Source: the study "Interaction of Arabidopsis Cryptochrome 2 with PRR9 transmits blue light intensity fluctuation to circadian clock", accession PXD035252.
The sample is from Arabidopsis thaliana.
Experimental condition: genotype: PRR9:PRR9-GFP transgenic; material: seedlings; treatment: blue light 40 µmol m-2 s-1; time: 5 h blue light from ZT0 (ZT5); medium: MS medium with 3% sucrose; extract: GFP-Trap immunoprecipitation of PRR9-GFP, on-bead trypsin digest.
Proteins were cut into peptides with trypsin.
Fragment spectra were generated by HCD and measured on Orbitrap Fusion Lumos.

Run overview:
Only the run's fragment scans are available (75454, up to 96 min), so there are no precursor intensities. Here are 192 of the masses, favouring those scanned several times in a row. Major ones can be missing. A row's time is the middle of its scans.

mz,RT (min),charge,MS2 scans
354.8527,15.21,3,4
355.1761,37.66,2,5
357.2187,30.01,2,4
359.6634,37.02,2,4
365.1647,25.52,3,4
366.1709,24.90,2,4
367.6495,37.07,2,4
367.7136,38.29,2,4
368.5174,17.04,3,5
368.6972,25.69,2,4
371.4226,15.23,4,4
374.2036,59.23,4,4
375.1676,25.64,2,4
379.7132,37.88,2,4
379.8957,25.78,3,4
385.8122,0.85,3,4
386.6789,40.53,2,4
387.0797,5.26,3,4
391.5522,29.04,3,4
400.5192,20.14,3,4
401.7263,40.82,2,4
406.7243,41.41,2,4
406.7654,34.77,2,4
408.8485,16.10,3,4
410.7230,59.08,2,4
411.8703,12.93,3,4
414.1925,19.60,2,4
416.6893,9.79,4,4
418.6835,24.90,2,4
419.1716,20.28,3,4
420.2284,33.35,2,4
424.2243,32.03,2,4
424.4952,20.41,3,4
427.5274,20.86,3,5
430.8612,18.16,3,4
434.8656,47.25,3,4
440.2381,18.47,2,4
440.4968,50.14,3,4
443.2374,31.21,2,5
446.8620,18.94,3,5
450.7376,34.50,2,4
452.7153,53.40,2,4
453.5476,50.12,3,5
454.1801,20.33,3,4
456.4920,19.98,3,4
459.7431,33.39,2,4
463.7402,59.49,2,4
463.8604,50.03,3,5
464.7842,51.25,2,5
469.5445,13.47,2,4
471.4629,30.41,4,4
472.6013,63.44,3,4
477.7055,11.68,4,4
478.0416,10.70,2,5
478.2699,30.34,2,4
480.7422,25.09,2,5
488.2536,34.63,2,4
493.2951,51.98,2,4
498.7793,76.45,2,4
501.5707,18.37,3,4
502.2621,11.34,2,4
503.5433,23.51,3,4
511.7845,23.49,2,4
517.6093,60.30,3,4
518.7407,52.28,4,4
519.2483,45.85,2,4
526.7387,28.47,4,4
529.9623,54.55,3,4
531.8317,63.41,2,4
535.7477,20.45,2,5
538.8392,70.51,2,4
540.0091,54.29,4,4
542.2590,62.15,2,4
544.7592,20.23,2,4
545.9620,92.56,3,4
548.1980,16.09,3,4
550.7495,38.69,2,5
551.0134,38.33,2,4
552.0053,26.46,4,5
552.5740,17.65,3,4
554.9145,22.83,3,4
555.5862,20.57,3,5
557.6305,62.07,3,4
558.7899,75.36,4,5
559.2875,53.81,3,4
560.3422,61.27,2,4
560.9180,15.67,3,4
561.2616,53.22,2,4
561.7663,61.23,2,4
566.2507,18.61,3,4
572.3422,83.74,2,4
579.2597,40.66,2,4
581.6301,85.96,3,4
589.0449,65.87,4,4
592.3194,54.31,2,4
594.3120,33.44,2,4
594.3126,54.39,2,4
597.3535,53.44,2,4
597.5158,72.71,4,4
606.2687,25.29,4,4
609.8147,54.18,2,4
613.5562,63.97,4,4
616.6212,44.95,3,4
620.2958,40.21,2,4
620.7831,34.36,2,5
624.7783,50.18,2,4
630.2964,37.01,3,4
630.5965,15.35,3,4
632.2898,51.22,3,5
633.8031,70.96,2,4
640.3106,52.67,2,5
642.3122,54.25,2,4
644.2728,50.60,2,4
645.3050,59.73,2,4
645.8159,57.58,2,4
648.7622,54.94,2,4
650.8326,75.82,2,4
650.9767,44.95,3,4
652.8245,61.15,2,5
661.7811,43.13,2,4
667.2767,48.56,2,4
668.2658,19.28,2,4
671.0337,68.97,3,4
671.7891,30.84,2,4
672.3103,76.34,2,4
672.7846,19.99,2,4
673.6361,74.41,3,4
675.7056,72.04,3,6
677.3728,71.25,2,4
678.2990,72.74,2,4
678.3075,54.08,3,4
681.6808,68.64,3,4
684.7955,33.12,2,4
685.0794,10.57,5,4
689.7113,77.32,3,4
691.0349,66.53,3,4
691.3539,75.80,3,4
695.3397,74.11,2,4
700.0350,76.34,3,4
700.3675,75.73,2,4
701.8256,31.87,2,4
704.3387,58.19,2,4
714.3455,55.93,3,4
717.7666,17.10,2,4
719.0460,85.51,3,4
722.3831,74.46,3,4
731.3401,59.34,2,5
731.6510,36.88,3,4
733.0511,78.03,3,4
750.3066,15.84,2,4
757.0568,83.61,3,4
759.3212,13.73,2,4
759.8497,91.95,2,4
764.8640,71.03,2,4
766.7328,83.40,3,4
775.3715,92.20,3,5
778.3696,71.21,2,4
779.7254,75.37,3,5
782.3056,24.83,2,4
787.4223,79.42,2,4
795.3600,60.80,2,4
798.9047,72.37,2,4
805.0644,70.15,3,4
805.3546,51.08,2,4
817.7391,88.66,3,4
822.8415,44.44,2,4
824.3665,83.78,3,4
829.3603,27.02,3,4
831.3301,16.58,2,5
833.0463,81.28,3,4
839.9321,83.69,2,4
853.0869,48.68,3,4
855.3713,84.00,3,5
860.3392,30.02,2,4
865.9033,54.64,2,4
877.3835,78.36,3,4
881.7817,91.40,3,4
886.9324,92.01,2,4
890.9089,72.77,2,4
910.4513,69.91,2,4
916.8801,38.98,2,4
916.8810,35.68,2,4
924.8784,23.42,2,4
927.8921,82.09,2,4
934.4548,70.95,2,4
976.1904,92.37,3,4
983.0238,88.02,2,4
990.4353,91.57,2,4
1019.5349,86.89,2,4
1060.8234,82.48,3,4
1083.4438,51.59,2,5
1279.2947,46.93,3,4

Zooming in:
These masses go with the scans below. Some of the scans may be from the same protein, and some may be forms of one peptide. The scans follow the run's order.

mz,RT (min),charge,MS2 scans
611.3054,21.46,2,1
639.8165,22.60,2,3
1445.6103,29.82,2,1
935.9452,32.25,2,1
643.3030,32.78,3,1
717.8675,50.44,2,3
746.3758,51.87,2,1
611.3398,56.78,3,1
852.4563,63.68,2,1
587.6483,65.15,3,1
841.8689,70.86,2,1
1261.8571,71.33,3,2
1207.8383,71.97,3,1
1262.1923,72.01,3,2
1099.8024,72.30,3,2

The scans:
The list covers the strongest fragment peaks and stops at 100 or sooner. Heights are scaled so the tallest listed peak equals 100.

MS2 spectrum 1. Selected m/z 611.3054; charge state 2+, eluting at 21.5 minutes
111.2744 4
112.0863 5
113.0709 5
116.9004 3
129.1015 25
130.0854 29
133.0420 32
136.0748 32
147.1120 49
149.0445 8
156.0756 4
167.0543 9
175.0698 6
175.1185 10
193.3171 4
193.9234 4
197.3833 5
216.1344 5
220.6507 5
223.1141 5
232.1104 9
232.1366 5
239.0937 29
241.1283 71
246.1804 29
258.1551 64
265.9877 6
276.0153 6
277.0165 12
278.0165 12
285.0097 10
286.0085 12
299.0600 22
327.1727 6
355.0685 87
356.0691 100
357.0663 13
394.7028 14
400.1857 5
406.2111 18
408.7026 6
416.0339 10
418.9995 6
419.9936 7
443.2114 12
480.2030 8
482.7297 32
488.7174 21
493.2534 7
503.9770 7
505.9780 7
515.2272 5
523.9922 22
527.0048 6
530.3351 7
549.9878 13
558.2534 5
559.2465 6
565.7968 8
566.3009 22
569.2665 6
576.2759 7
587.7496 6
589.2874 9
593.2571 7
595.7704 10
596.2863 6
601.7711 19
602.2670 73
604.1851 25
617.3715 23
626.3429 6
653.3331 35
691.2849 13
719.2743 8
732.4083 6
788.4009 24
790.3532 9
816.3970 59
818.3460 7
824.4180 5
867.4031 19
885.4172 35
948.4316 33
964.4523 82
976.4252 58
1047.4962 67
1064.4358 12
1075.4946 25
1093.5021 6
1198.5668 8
Best candidate: TRPPNSYC[+57.0215]VK [confident, 99%]
Ion assignments:
112.0863 immonium R-17
129.1015 y1-18
130.0854 y1-17
133.0420 immonium C(cam)
136.0748 immonium Y
147.1120 y1
241.1283 b2-17
246.1804 y2
258.1551 b2
327.1727 b6^2
400.1857 b7-17^2
406.2111 y3
408.7026 b7^2
480.2030 b8-17^2
482.7297 y8^2
488.7174 b8^2
559.2465 PPNSY internal
566.3009 b5
653.3331 b6
719.2743 PPNSYC[+57.0215] internal
788.4009 a7
816.3970 b7
867.4031 y7
948.4316 a8
964.4523 y8
976.4252 b8
1047.4962 a9
1075.4946 b9

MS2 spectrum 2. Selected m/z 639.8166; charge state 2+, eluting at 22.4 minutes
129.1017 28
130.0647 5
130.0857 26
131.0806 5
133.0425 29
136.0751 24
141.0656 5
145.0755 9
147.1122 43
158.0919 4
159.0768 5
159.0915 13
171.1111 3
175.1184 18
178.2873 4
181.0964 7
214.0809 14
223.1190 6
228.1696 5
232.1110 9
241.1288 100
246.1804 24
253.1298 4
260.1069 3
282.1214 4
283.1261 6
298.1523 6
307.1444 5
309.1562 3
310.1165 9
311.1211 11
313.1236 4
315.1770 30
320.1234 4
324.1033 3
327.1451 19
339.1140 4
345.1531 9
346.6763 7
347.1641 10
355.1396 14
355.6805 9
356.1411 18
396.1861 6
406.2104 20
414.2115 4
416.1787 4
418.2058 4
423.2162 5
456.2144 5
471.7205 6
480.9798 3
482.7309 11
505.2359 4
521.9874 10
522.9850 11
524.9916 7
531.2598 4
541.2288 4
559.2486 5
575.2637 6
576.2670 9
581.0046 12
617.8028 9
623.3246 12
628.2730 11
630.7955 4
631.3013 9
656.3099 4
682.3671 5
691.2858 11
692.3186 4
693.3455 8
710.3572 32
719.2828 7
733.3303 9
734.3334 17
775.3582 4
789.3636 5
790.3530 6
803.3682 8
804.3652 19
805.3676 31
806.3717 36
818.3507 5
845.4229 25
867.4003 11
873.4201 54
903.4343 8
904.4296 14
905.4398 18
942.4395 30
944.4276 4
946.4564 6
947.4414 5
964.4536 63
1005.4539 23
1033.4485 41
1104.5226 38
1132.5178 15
Compared with scan 1, the neutral mass is about 57.02 Da heavier. Recurring here: scan 1's y1, y2, y3, y7, y8 and y8^2. Shifted by that mass, divided by the ion's charge: scan 1's b2 to 315.1770, b5 to 623.3246, b6 to 710.3572, b6^2 to 355.6805, b7 to 873.4201.
Best candidate: [+57.0215]-TRPPNSYC[+57.0215]VK [probable, 90%]
Ion assignments:
129.1017 y1-18
130.0857 y1-17
131.0806 a1
133.0425 immonium C(cam)
136.0751 immonium Y
147.1122 y1
159.0768 b1
228.1696 y2-18
246.1804 y2
298.1523 b2-17
309.1562 PPN internal
315.1770 b2
346.6763 b6-18^2
355.6805 b6^2
396.1861 PPNS internal
406.2104 y3
482.7309 y8^2
559.2486 PPNSY internal
623.3246 b5
631.3013 p-17^2
656.3099 y5
710.3572 b6
719.2828 PPNSYC[+57.0215] internal
845.4229 a7
867.4003 y7
873.4201 b7
964.4536 y8
1005.4539 a8
1033.4485 b8
1104.5226 a9
1132.5178 b9

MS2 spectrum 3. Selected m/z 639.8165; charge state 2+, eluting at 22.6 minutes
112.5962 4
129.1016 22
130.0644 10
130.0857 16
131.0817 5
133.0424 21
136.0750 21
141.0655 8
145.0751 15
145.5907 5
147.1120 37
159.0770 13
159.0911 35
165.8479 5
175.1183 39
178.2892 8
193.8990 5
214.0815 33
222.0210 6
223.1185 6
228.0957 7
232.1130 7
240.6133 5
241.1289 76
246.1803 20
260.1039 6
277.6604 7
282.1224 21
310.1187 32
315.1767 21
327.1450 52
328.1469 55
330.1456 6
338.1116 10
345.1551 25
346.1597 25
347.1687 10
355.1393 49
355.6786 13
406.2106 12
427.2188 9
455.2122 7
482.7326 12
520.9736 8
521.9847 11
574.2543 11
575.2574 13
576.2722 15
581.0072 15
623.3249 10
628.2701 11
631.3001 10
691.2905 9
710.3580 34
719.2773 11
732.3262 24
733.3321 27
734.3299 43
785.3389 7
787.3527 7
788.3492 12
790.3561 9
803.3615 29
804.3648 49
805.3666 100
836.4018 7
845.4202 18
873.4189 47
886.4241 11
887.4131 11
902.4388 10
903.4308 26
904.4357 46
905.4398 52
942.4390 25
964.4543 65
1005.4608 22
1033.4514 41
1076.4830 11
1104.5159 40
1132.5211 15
The same precursor as scan 2 and at about the same time. Recurring here: scan 2's b7, b8, b9, y1, y2, y3, y8 and y8^2.
Best candidate: [+57.0215]-TRPPNSYC[+57.0215]VK [likely, 80%]; alternatively none of these [unlikely, 20%]
Ion assignments:
129.1016 y1-18
130.0857 y1-17
131.0817 a1
133.0424 immonium C(cam)
136.0750 immonium Y
147.1120 y1
159.0770 b1
246.1803 y2
315.1767 b2
347.1687 b6-17^2
355.6786 b6^2
406.2106 y3
482.7326 y8^2
623.3249 b5
631.3001 p-17^2
710.3580 b6
719.2773 PPNSYC[+57.0215] internal
845.4202 a7
873.4189 b7
964.4543 y8
1005.4608 a8
1033.4514 b8
1132.5211 b9

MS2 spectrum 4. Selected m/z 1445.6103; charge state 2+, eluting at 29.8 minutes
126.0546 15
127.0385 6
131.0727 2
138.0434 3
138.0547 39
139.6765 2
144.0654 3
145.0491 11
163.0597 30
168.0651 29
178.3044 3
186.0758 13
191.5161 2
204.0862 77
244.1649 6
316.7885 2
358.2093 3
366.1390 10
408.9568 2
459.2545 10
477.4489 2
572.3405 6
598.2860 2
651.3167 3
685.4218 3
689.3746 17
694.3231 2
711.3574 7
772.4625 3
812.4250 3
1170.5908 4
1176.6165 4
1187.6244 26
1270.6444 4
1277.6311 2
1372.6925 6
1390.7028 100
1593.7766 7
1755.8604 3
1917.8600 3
Best candidate: VDN[+1702.5813]SSLITNPK [probable, 90%]
Ion assignments:
138.0547 HexNAc fragment oxonium
144.0654 HexNAc fragment oxonium
168.0651 HexNAc-2H2O oxonium
186.0758 HexNAc-H2O oxonium
204.0862 HexNAc oxonium
244.1649 y2
358.2093 y3
366.1390 HexHexNAc oxonium
459.2545 y4
572.3405 y5
598.2860 b6-18
685.4218 y6
711.3574 b7-18
772.4625 y7
812.4250 b8-18
1187.6244 Y0
1390.7028 Y1
1593.7766 Y2
1755.8604 Y3
1917.8600 Y4

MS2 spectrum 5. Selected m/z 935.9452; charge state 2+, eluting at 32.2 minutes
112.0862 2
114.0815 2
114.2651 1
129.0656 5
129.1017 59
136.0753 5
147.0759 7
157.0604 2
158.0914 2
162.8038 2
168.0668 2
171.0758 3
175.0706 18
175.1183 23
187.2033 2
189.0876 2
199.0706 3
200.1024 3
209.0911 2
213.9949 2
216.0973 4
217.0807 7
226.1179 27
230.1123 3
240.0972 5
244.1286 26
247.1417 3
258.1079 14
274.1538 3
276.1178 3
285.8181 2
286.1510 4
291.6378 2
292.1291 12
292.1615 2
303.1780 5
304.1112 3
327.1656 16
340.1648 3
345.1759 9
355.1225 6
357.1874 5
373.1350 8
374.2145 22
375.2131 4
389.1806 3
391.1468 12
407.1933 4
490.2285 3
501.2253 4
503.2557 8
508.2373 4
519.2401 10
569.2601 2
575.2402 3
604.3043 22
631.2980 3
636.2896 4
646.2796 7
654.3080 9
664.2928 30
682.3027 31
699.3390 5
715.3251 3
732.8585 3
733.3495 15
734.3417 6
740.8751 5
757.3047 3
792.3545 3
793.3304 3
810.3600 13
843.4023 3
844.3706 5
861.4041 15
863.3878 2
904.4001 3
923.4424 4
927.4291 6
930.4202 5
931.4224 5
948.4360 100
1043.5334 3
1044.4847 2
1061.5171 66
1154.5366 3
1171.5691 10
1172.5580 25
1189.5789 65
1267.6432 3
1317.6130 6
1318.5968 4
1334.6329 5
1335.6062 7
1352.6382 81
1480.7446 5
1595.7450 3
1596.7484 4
Best candidate: SSTDKYQISQETEAQR [confident, 99%]
Ion assignments:
112.0862 immonium R-17
136.0753 immonium Y
147.0759 a2
157.0604 b2-18
158.0914 y1-17
171.0758 ST-18 internal
175.0706 b2
175.1183 y1
189.0876 ST internal
199.0706 TD-18 internal
200.1024 AQ internal
216.0973 SQ internal
217.0807 TD internal
244.1286 DK internal
258.1079 b3-18
276.1178 b3
286.1510 y2-17
292.1291 YQ internal
303.1780 y2
304.1112 STD internal
327.1656 TDK-18 internal
345.1759 TDK internal
357.1874 y3-17
373.1350 b4-18
374.2145 y3
391.1468 b4
407.1933 DKY internal
501.2253 b5-18
503.2557 y4
508.2373 TDKY internal
519.2401 b5
604.3043 y5
654.3080 a6
664.2928 b6-18
682.3027 b6
733.3495 y6
740.8751 y12^2
792.3545 b7-18
793.3304 b7-17
810.3600 b7
843.4023 y7-18
844.3706 y7-17
861.4041 y7
923.4424 b8
927.4291 p-17^2
930.4202 y8-18
931.4224 y8-18 iso1
948.4360 y8
1044.4847 y9-17
1061.5171 y9
1171.5691 y10-18
1172.5580 y10-17
1189.5789 y10
1334.6329 y11-18
1335.6062 y11-17
1352.6382 y11
1480.7446 y12
1595.7450 y13
1596.7484 y13 iso1

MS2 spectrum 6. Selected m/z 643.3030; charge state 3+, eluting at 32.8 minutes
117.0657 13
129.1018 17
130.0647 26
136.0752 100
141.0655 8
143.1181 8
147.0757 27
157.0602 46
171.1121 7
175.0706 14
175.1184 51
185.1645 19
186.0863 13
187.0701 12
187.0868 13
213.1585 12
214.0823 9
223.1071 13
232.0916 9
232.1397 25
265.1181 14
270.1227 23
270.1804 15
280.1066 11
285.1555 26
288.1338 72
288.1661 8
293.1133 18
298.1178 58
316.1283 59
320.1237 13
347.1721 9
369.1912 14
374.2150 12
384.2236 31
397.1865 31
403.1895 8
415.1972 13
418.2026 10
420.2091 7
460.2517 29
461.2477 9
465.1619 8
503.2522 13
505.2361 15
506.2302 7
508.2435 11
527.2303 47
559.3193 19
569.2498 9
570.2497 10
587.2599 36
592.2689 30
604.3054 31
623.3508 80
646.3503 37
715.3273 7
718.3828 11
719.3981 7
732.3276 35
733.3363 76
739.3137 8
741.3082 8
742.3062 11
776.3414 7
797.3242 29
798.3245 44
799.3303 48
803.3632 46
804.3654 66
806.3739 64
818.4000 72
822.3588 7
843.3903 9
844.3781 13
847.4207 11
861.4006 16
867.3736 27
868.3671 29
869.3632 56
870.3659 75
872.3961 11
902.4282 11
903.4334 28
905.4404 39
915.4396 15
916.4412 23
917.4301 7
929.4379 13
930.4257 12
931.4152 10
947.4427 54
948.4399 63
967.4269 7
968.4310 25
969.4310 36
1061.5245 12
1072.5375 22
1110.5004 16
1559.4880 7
Compared with scan 5, this peptide measures about 57.01 Da heavier. Recurring here: scan 5's y1, y3, y4, y5, y6, y7, y8 and y9. Moved by the same mass: scan 5's b6 to 739.3137, b7 to 867.3736.
Best candidate: [+57.0215]-SSTDKYQISQETEAQR [likely, 65%]; alternatively none of these [unlikely, 35%]
Ion assignments:
117.0657 a1
136.0752 immonium Y
175.1184 y1
214.0823 b2-18
232.0916 b2
374.2150 y3
503.2522 y4
604.3054 y5
715.3273 y6-18
733.3363 y6
739.3137 b6
804.3654 b14-18^2
843.3903 y7-18
844.3781 y7-17
861.4006 y7
867.3736 b7
930.4257 y8-18
931.4152 y8-17
948.4399 y8
1061.5245 y9

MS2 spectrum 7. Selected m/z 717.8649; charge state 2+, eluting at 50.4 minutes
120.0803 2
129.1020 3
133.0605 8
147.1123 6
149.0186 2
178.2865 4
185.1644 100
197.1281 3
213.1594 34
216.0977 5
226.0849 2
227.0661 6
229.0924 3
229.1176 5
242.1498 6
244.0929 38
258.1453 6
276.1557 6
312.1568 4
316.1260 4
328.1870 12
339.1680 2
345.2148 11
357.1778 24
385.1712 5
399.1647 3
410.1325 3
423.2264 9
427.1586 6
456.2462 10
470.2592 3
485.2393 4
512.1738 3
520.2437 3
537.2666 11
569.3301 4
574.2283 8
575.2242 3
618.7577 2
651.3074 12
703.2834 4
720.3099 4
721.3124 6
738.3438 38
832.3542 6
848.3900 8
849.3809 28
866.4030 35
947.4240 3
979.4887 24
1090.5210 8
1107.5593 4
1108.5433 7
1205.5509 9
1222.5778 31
Best candidate: VIDQIQSNNFEK [confident, 99%]
Ion assignments:
120.0803 immonium F
129.1020 y1-18
147.1123 y1
185.1644 a2
213.1594 b2
216.0977 QS internal
229.0924 NN internal
229.1176 ID internal
242.1498 QI internal
244.0929 DQ internal
258.1453 y2-18
276.1557 y2
316.1260 SNN internal
328.1870 b3
357.1778 IDQ internal
423.2264 y3
456.2462 b4
470.2592 IDQI internal
485.2393 DQIQ internal
520.2437 y4-17
537.2666 y4
569.3301 b5
651.3074 y5
721.3124 y6-17
738.3438 y6
848.3900 y7-18
849.3809 y7-17
866.4030 y7
979.4887 y8
1090.5210 y9-17
1107.5593 y9
1205.5509 y10-17
1222.5778 y10

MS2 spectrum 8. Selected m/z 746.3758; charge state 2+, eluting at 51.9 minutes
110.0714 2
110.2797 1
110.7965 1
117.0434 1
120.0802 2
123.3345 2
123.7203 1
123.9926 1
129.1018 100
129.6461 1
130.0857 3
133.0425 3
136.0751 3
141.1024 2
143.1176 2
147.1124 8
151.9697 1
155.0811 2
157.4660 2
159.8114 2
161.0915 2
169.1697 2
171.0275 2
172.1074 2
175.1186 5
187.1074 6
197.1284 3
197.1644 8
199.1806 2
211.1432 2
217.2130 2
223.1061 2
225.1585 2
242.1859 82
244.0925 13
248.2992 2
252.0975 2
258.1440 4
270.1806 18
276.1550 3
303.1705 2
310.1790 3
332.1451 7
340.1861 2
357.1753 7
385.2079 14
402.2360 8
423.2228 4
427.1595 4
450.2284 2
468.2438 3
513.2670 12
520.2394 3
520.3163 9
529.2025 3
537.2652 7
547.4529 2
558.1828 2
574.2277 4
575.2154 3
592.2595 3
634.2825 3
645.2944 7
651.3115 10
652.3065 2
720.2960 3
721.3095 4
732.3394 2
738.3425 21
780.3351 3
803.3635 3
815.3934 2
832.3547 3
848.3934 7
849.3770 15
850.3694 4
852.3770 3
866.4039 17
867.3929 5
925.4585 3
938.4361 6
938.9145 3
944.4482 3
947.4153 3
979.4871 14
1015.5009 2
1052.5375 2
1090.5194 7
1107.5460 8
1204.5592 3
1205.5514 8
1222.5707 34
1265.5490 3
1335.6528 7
Against scan 7, the neutral mass is about 57.02 Da heavier. The peaks in common include scan 7's y3, y4, y5, y6, y7, y8, y9 and y10. Shifted by that mass: that scan's b2 to 270.1806, b3 to 385.2079, b4 to 513.2670.
Best candidate: [+57.0215]-VIDQIQSNNFEK [probable, 85%]; alternatively none of these [unlikely, 15%]
Ion assignments:
120.0802 immonium F
129.1018 a1
130.0857 y1-17
147.1124 y1
242.1859 a2
244.0925 DQ internal
258.1440 y2-18
270.1806 b2
276.1550 y2
357.1753 IDQ internal
385.2079 b3
423.2228 y3
513.2670 b4
520.2394 y4-17
537.2652 y4
634.2825 y5-17
651.3115 y5
721.3095 y6-17
738.3425 y6
848.3934 y7-18
849.3770 y7-17
866.4039 y7
979.4871 y8
1090.5194 y9-17
1107.5460 y9
1204.5592 y10-18
1205.5514 y10-17
1222.5707 y10
1335.6528 y11

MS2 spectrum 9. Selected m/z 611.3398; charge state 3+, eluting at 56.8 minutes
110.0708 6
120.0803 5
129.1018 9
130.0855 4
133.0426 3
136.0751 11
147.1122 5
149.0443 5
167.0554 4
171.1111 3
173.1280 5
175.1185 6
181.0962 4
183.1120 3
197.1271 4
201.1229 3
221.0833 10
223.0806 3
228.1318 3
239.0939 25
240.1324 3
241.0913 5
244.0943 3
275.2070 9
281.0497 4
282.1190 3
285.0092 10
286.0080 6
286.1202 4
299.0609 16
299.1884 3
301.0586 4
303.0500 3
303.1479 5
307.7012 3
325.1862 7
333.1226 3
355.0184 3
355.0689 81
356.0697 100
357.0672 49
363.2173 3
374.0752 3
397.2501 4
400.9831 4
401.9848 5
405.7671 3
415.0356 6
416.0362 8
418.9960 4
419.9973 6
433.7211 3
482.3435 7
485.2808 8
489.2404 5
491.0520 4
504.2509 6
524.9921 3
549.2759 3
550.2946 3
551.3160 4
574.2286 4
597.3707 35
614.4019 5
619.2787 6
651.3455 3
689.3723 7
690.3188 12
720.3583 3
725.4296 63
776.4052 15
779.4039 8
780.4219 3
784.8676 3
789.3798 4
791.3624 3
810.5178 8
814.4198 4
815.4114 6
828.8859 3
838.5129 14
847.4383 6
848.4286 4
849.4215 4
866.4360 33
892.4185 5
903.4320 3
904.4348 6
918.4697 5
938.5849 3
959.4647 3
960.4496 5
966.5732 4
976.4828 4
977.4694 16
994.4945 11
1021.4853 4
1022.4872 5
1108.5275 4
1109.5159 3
Best candidate: LRVIDQIQSNNFEKK [confident, 99%]
Ion assignments:
120.0803 immonium F
129.1018 y1-18
130.0855 y1-17
147.1122 y1
275.2070 y2
299.1884 b5^2
363.2173 b6^2
433.7211 y7^2
482.3435 b4
489.2404 y8-17^2
551.3160 y4
597.3707 b5
725.4296 b6
779.4039 y6
810.5178 a7
838.5129 b7
848.4286 y7-18
866.4360 y7
966.5732 b8
976.4828 y8-18
977.4694 y8-17
994.4945 y8

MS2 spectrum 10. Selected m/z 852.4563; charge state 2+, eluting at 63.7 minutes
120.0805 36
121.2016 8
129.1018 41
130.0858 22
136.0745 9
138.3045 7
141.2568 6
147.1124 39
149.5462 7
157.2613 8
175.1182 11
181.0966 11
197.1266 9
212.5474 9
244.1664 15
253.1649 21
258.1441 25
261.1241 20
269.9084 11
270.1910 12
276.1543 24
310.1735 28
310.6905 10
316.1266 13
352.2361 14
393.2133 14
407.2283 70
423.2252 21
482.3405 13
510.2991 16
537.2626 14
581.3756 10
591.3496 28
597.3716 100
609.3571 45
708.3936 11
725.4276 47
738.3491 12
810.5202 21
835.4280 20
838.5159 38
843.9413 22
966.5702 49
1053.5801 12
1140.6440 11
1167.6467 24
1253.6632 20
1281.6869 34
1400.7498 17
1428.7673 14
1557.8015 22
Relative to scan 9, this peptide measures about 128.10 Da lighter. The peaks in common include scan 9's b4, b5, b6, b7, b8 and y1. Shifted by that mass: that scan's y4 to 423.2252 (y3 here), y7 to 738.3491 (y6 here).
Best candidate: LRVIDQIQSNNFEK [confident, 99%]
Ion assignments:
120.0805 immonium F
129.1018 y1-18
130.0858 y1-17
147.1124 y1
253.1649 b2-17
258.1441 y2-18
270.1910 b2
276.1543 y2
316.1266 SNN internal
352.2361 b3-17
423.2252 y3
482.3405 b4
537.2626 y4
597.3716 b5
708.3936 b6-17
725.4276 b6
738.3491 y6
810.5202 a7
838.5159 b7
843.9413 p-17^2
966.5702 b8
1167.6467 b10
1281.6869 b11
1428.7673 b12
1557.8015 b13

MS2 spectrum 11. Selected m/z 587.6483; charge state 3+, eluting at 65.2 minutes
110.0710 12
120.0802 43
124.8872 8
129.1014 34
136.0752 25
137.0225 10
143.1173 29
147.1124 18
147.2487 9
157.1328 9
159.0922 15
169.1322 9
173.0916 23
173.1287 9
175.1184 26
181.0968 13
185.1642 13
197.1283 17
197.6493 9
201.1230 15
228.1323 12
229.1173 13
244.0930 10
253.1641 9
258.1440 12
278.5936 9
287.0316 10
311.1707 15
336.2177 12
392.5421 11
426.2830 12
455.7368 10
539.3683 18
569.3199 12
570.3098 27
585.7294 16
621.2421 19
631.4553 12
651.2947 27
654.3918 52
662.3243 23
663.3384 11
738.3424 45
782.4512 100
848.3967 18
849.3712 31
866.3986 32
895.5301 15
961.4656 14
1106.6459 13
Relative to scan 10, the neutral mass is about 57.03 Da heavier. The peaks in common include scan 10's y1 and y6. Moved by the same mass: scan 10's b4 to 539.3683, b5 to 654.3918, b6 to 782.4512, b7 to 895.5301.
Best candidate: [+57.0215]-LRVIDQIQSNNFEK [possible, 55%]; alternatively none of these [possible, 45%]
Ion assignments:
120.0802 immonium F
129.1014 y1-18
143.1173 a1
147.1124 y1
201.1230 ID-28 internal
229.1173 ID internal
244.0930 DQ internal
258.1440 y2-18
426.2830 b3
539.3683 b4
654.3918 b5
738.3424 y6
782.4512 b6
848.3967 y7-18
849.3712 y7-17
866.3986 y7
895.5301 b7
961.4656 y8-18

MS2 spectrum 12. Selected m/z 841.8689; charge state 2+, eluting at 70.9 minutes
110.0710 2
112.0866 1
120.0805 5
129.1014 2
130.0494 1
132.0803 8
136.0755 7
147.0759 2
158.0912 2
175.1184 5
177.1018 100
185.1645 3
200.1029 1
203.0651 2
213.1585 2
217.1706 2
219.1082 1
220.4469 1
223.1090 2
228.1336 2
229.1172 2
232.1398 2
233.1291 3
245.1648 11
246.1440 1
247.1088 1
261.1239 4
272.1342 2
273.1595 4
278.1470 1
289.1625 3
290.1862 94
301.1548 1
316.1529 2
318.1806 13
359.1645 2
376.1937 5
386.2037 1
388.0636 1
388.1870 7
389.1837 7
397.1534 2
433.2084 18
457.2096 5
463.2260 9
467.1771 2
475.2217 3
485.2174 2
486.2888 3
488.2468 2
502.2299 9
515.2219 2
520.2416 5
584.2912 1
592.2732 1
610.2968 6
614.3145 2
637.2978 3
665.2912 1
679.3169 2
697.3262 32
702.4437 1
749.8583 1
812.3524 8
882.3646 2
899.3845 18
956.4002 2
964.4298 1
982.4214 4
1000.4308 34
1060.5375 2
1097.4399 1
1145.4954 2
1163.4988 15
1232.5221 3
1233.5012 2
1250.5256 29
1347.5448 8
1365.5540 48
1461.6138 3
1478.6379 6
Best candidate: [+57.0215]-FLDSYTSDSFSSGGR [probable, 85%]; alternatively none of these [unlikely, 15%]
Ion assignments:
112.0866 immonium R-17
120.0805 immonium F
136.0755 immonium Y
158.0912 y1-17
175.1184 y1
177.1018 a1
203.0651 DS internal
229.1172 LD internal
232.1398 y2
272.1342 y3-17
289.1625 y3
290.1862 a2
318.1806 b2
359.1645 y4-17
376.1937 y4
433.2084 b3
463.2260 y5
467.1771 DSYT internal
502.2299 b4-18
520.2416 b4
610.2968 y6
665.2912 b5-18
679.3169 y7-18
697.3262 y7
812.3524 y8
882.3646 y9-17
899.3845 y9
982.4214 y10-18
1000.4308 y10
1145.4954 y11-18
1163.4988 y11
1232.5221 y12-18
1233.5012 y12-17
1250.5256 y12
1347.5448 y13-18
1365.5540 y13
1461.6138 y14-17
1478.6379 y14

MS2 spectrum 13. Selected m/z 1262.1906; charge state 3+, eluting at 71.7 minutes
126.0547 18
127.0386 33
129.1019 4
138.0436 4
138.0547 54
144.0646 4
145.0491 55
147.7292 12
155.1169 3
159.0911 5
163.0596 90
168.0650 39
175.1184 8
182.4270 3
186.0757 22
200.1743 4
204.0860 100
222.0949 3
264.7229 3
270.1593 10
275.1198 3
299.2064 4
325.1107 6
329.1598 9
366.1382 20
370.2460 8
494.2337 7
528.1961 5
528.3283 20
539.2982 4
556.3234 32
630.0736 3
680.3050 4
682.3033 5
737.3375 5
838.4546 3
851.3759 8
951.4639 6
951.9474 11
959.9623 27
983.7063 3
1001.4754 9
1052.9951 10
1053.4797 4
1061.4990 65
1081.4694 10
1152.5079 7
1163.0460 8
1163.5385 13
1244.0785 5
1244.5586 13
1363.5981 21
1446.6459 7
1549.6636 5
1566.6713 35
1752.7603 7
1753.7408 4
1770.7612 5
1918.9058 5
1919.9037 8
Best candidate: KVAAWPN[+1864.6342]ATENGWGFDR isolated at M+1 [probable, 90%]
Ion assignments:
138.0547 HexNAc fragment oxonium
144.0646 HexNAc fragment oxonium
159.0911 immonium W
168.0650 HexNAc-2H2O oxonium
175.1184 y1
186.0757 HexNAc-H2O oxonium
200.1743 a2
204.0860 HexNAc oxonium
299.2064 b3
329.1598 AAW internal
366.1382 HexHexNAc oxonium
370.2460 b4
494.2337 y4
528.1961 Hex2HexNAc oxonium
528.3283 a5
539.2982 b5-17
556.3234 b5
682.3033 y12^2
737.3375 y6
838.4546 b8
851.3759 y7
959.9623 Y0^2
1061.4990 Y1^2
1081.4694 y9
1152.5079 y10
1163.0460 Y2^2
1163.5385 Y2^2 iso1
1244.0785 Y3^2
1363.5981 y12
1549.6636 y13
1918.9058 Y0
1919.9037 Y0 iso1

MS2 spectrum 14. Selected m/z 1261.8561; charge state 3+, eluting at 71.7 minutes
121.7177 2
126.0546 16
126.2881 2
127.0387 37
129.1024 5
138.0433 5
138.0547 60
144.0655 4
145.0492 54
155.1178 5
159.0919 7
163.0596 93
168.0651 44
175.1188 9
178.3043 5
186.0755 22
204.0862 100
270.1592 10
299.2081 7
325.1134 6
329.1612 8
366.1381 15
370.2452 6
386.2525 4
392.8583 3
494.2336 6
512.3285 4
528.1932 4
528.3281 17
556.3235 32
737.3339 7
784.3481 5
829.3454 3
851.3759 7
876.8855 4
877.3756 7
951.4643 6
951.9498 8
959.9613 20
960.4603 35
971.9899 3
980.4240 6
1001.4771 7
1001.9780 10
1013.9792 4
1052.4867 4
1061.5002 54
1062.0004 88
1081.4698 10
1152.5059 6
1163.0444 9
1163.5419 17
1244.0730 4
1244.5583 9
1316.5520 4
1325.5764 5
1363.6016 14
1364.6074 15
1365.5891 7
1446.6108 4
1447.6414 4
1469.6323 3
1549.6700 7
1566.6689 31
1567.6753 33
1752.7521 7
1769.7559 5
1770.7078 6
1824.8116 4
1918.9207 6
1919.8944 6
Best candidate: KVAAWPN[+1864.6342]ATENGWGFDR [probable, 90%]
Ion assignments:
138.0547 HexNAc fragment oxonium
144.0655 HexNAc fragment oxonium
159.0919 immonium W
168.0651 HexNAc-2H2O oxonium
175.1188 y1
186.0755 HexNAc-H2O oxonium
204.0862 HexNAc oxonium
299.2081 b3
329.1612 AAW internal
366.1381 HexHexNAc oxonium
370.2452 b4
494.2336 y4
528.1932 Hex2HexNAc oxonium
528.3281 a5
556.3235 b5
737.3339 y6
851.3759 y7
959.9613 Y0^2
960.4603 Y0^2 iso1
980.4240 y8
1061.5002 Y1^2
1062.0004 Y1^2 iso1
1081.4698 y9
1152.5059 y10
1163.0444 Y2^2
1163.5419 Y2^2 iso1
1244.0730 Y3^2
1363.6016 y12
1364.6074 y12 iso1
1549.6700 y13
1918.9207 Y0

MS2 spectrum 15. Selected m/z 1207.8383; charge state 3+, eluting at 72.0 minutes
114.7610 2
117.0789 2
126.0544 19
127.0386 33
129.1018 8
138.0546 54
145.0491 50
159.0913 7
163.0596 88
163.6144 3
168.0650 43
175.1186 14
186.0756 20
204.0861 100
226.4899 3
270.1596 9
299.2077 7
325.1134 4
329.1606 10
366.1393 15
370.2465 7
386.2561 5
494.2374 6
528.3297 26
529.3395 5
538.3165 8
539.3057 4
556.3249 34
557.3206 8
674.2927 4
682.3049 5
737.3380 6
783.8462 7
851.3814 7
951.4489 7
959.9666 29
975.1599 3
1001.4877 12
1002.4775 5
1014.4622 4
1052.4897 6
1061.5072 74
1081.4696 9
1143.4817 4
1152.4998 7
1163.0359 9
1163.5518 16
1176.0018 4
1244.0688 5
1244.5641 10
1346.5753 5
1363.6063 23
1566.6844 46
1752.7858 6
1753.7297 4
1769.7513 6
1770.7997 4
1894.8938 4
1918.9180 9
Best candidate: KVAAWPN[+1702.5813]ATENGWGFDR [probable, 90%]
Ion assignments:
138.0546 HexNAc fragment oxonium
159.0913 immonium W
168.0650 HexNAc-2H2O oxonium
175.1186 y1
186.0756 HexNAc-H2O oxonium
204.0861 HexNAc oxonium
299.2077 b3
329.1606 AAW internal
366.1393 HexHexNAc oxonium
370.2465 b4
494.2374 y4
528.3297 a5
538.3165 b5-18
556.3249 b5
682.3049 y12^2
737.3380 y6
851.3814 y7
959.9666 Y0^2
1061.5072 Y1^2
1081.4696 y9
1152.4998 y10
1163.0359 Y2^2
1244.0688 Y3^2
1244.5641 Y3^2 iso1
1346.5753 y12-17
1363.6063 y12
1918.9180 Y0

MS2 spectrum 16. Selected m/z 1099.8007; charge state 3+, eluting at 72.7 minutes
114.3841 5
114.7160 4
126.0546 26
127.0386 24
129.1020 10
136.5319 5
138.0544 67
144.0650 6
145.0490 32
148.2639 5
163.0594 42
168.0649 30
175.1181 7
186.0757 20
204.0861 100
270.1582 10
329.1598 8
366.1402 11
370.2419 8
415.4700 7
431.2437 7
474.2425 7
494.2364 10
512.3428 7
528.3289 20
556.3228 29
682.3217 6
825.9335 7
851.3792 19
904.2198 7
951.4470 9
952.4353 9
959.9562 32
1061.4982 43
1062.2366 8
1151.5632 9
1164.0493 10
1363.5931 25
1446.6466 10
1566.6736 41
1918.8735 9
Best candidate: KVAAWPN[+1378.4757]ATENGWGFDR [probable, 90%]
Ion assignments:
138.0544 HexNAc fragment oxonium
144.0650 HexNAc fragment oxonium
168.0649 HexNAc-2H2O oxonium
175.1181 y1
186.0757 HexNAc-H2O oxonium
204.0861 HexNAc oxonium
329.1598 AAW internal
366.1402 HexHexNAc oxonium
370.2419 b4
494.2364 y4
528.3289 a5
556.3228 b5
851.3792 y7
959.9562 Y0^2
1061.4982 Y1^2
1363.5931 y12

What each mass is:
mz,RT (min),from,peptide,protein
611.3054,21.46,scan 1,TRPPNSYC[+57.0215]VK,MATH domain-containing protein (A0A654EPE4)
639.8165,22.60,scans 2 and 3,[+57.0215]-TRPPNSYC[+57.0215]VK,MATH domain-containing protein (A0A654EPE4)
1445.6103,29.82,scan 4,VDN[+1702.5813]SSLITNPK,MATH domain-containing protein (A0A654EPE4)
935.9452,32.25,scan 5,SSTDKYQISQETEAQR,MATH domain-containing protein (A0A654EPE4)
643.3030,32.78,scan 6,[+57.0215]-SSTDKYQISQETEAQR (uncertain),"MATH domain-containing protein (A0A654EPE4), if the peptide is right"
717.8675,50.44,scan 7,VIDQIQSNNFEK,MATH domain-containing protein (A0A654EPE4)
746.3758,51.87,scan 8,[+57.0215]-VIDQIQSNNFEK,MATH domain-containing protein (A0A654EPE4)
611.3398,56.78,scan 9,LRVIDQIQSNNFEKK,MATH domain-containing protein (A0A654EPE4)
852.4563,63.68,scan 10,LRVIDQIQSNNFEK,MATH domain-containing protein (A0A654EPE4)
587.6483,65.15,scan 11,[+57.0215]-LRVIDQIQSNNFEK (uncertain),"MATH domain-containing protein (A0A654EPE4), if the peptide is right"
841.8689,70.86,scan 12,[+57.0215]-FLDSYTSDSFSSGGR,MATH domain-containing protein (A0A654EPE4)
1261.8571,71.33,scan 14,KVAAWPN[+1864.6342]ATENGWGFDR,MATH domain-containing protein (A0A654EPE4)
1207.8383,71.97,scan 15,KVAAWPN[+1702.5813]ATENGWGFDR,MATH domain-containing protein (A0A654EPE4)
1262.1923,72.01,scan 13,KVAAWPN[+1864.6342]ATENGWGFDR isolated at M+1,MATH domain-containing protein (A0A654EPE4)
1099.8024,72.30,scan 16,KVAAWPN[+1378.4757]ATENGWGFDR,MATH domain-containing protein (A0A654EPE4)

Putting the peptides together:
- Scans 1, 2, 4, 5, 7, 8, 9, 10, 12, 13, 14, 15 and 16: 8 peptides of MATH domain-containing protein (At1g58270, A0A654EPE4). These scans cover residues 91-100, 154-164, 177-192, 265-279 and 317-347 of its 396 residues. Scans 3, 6 and 11 may belong here too.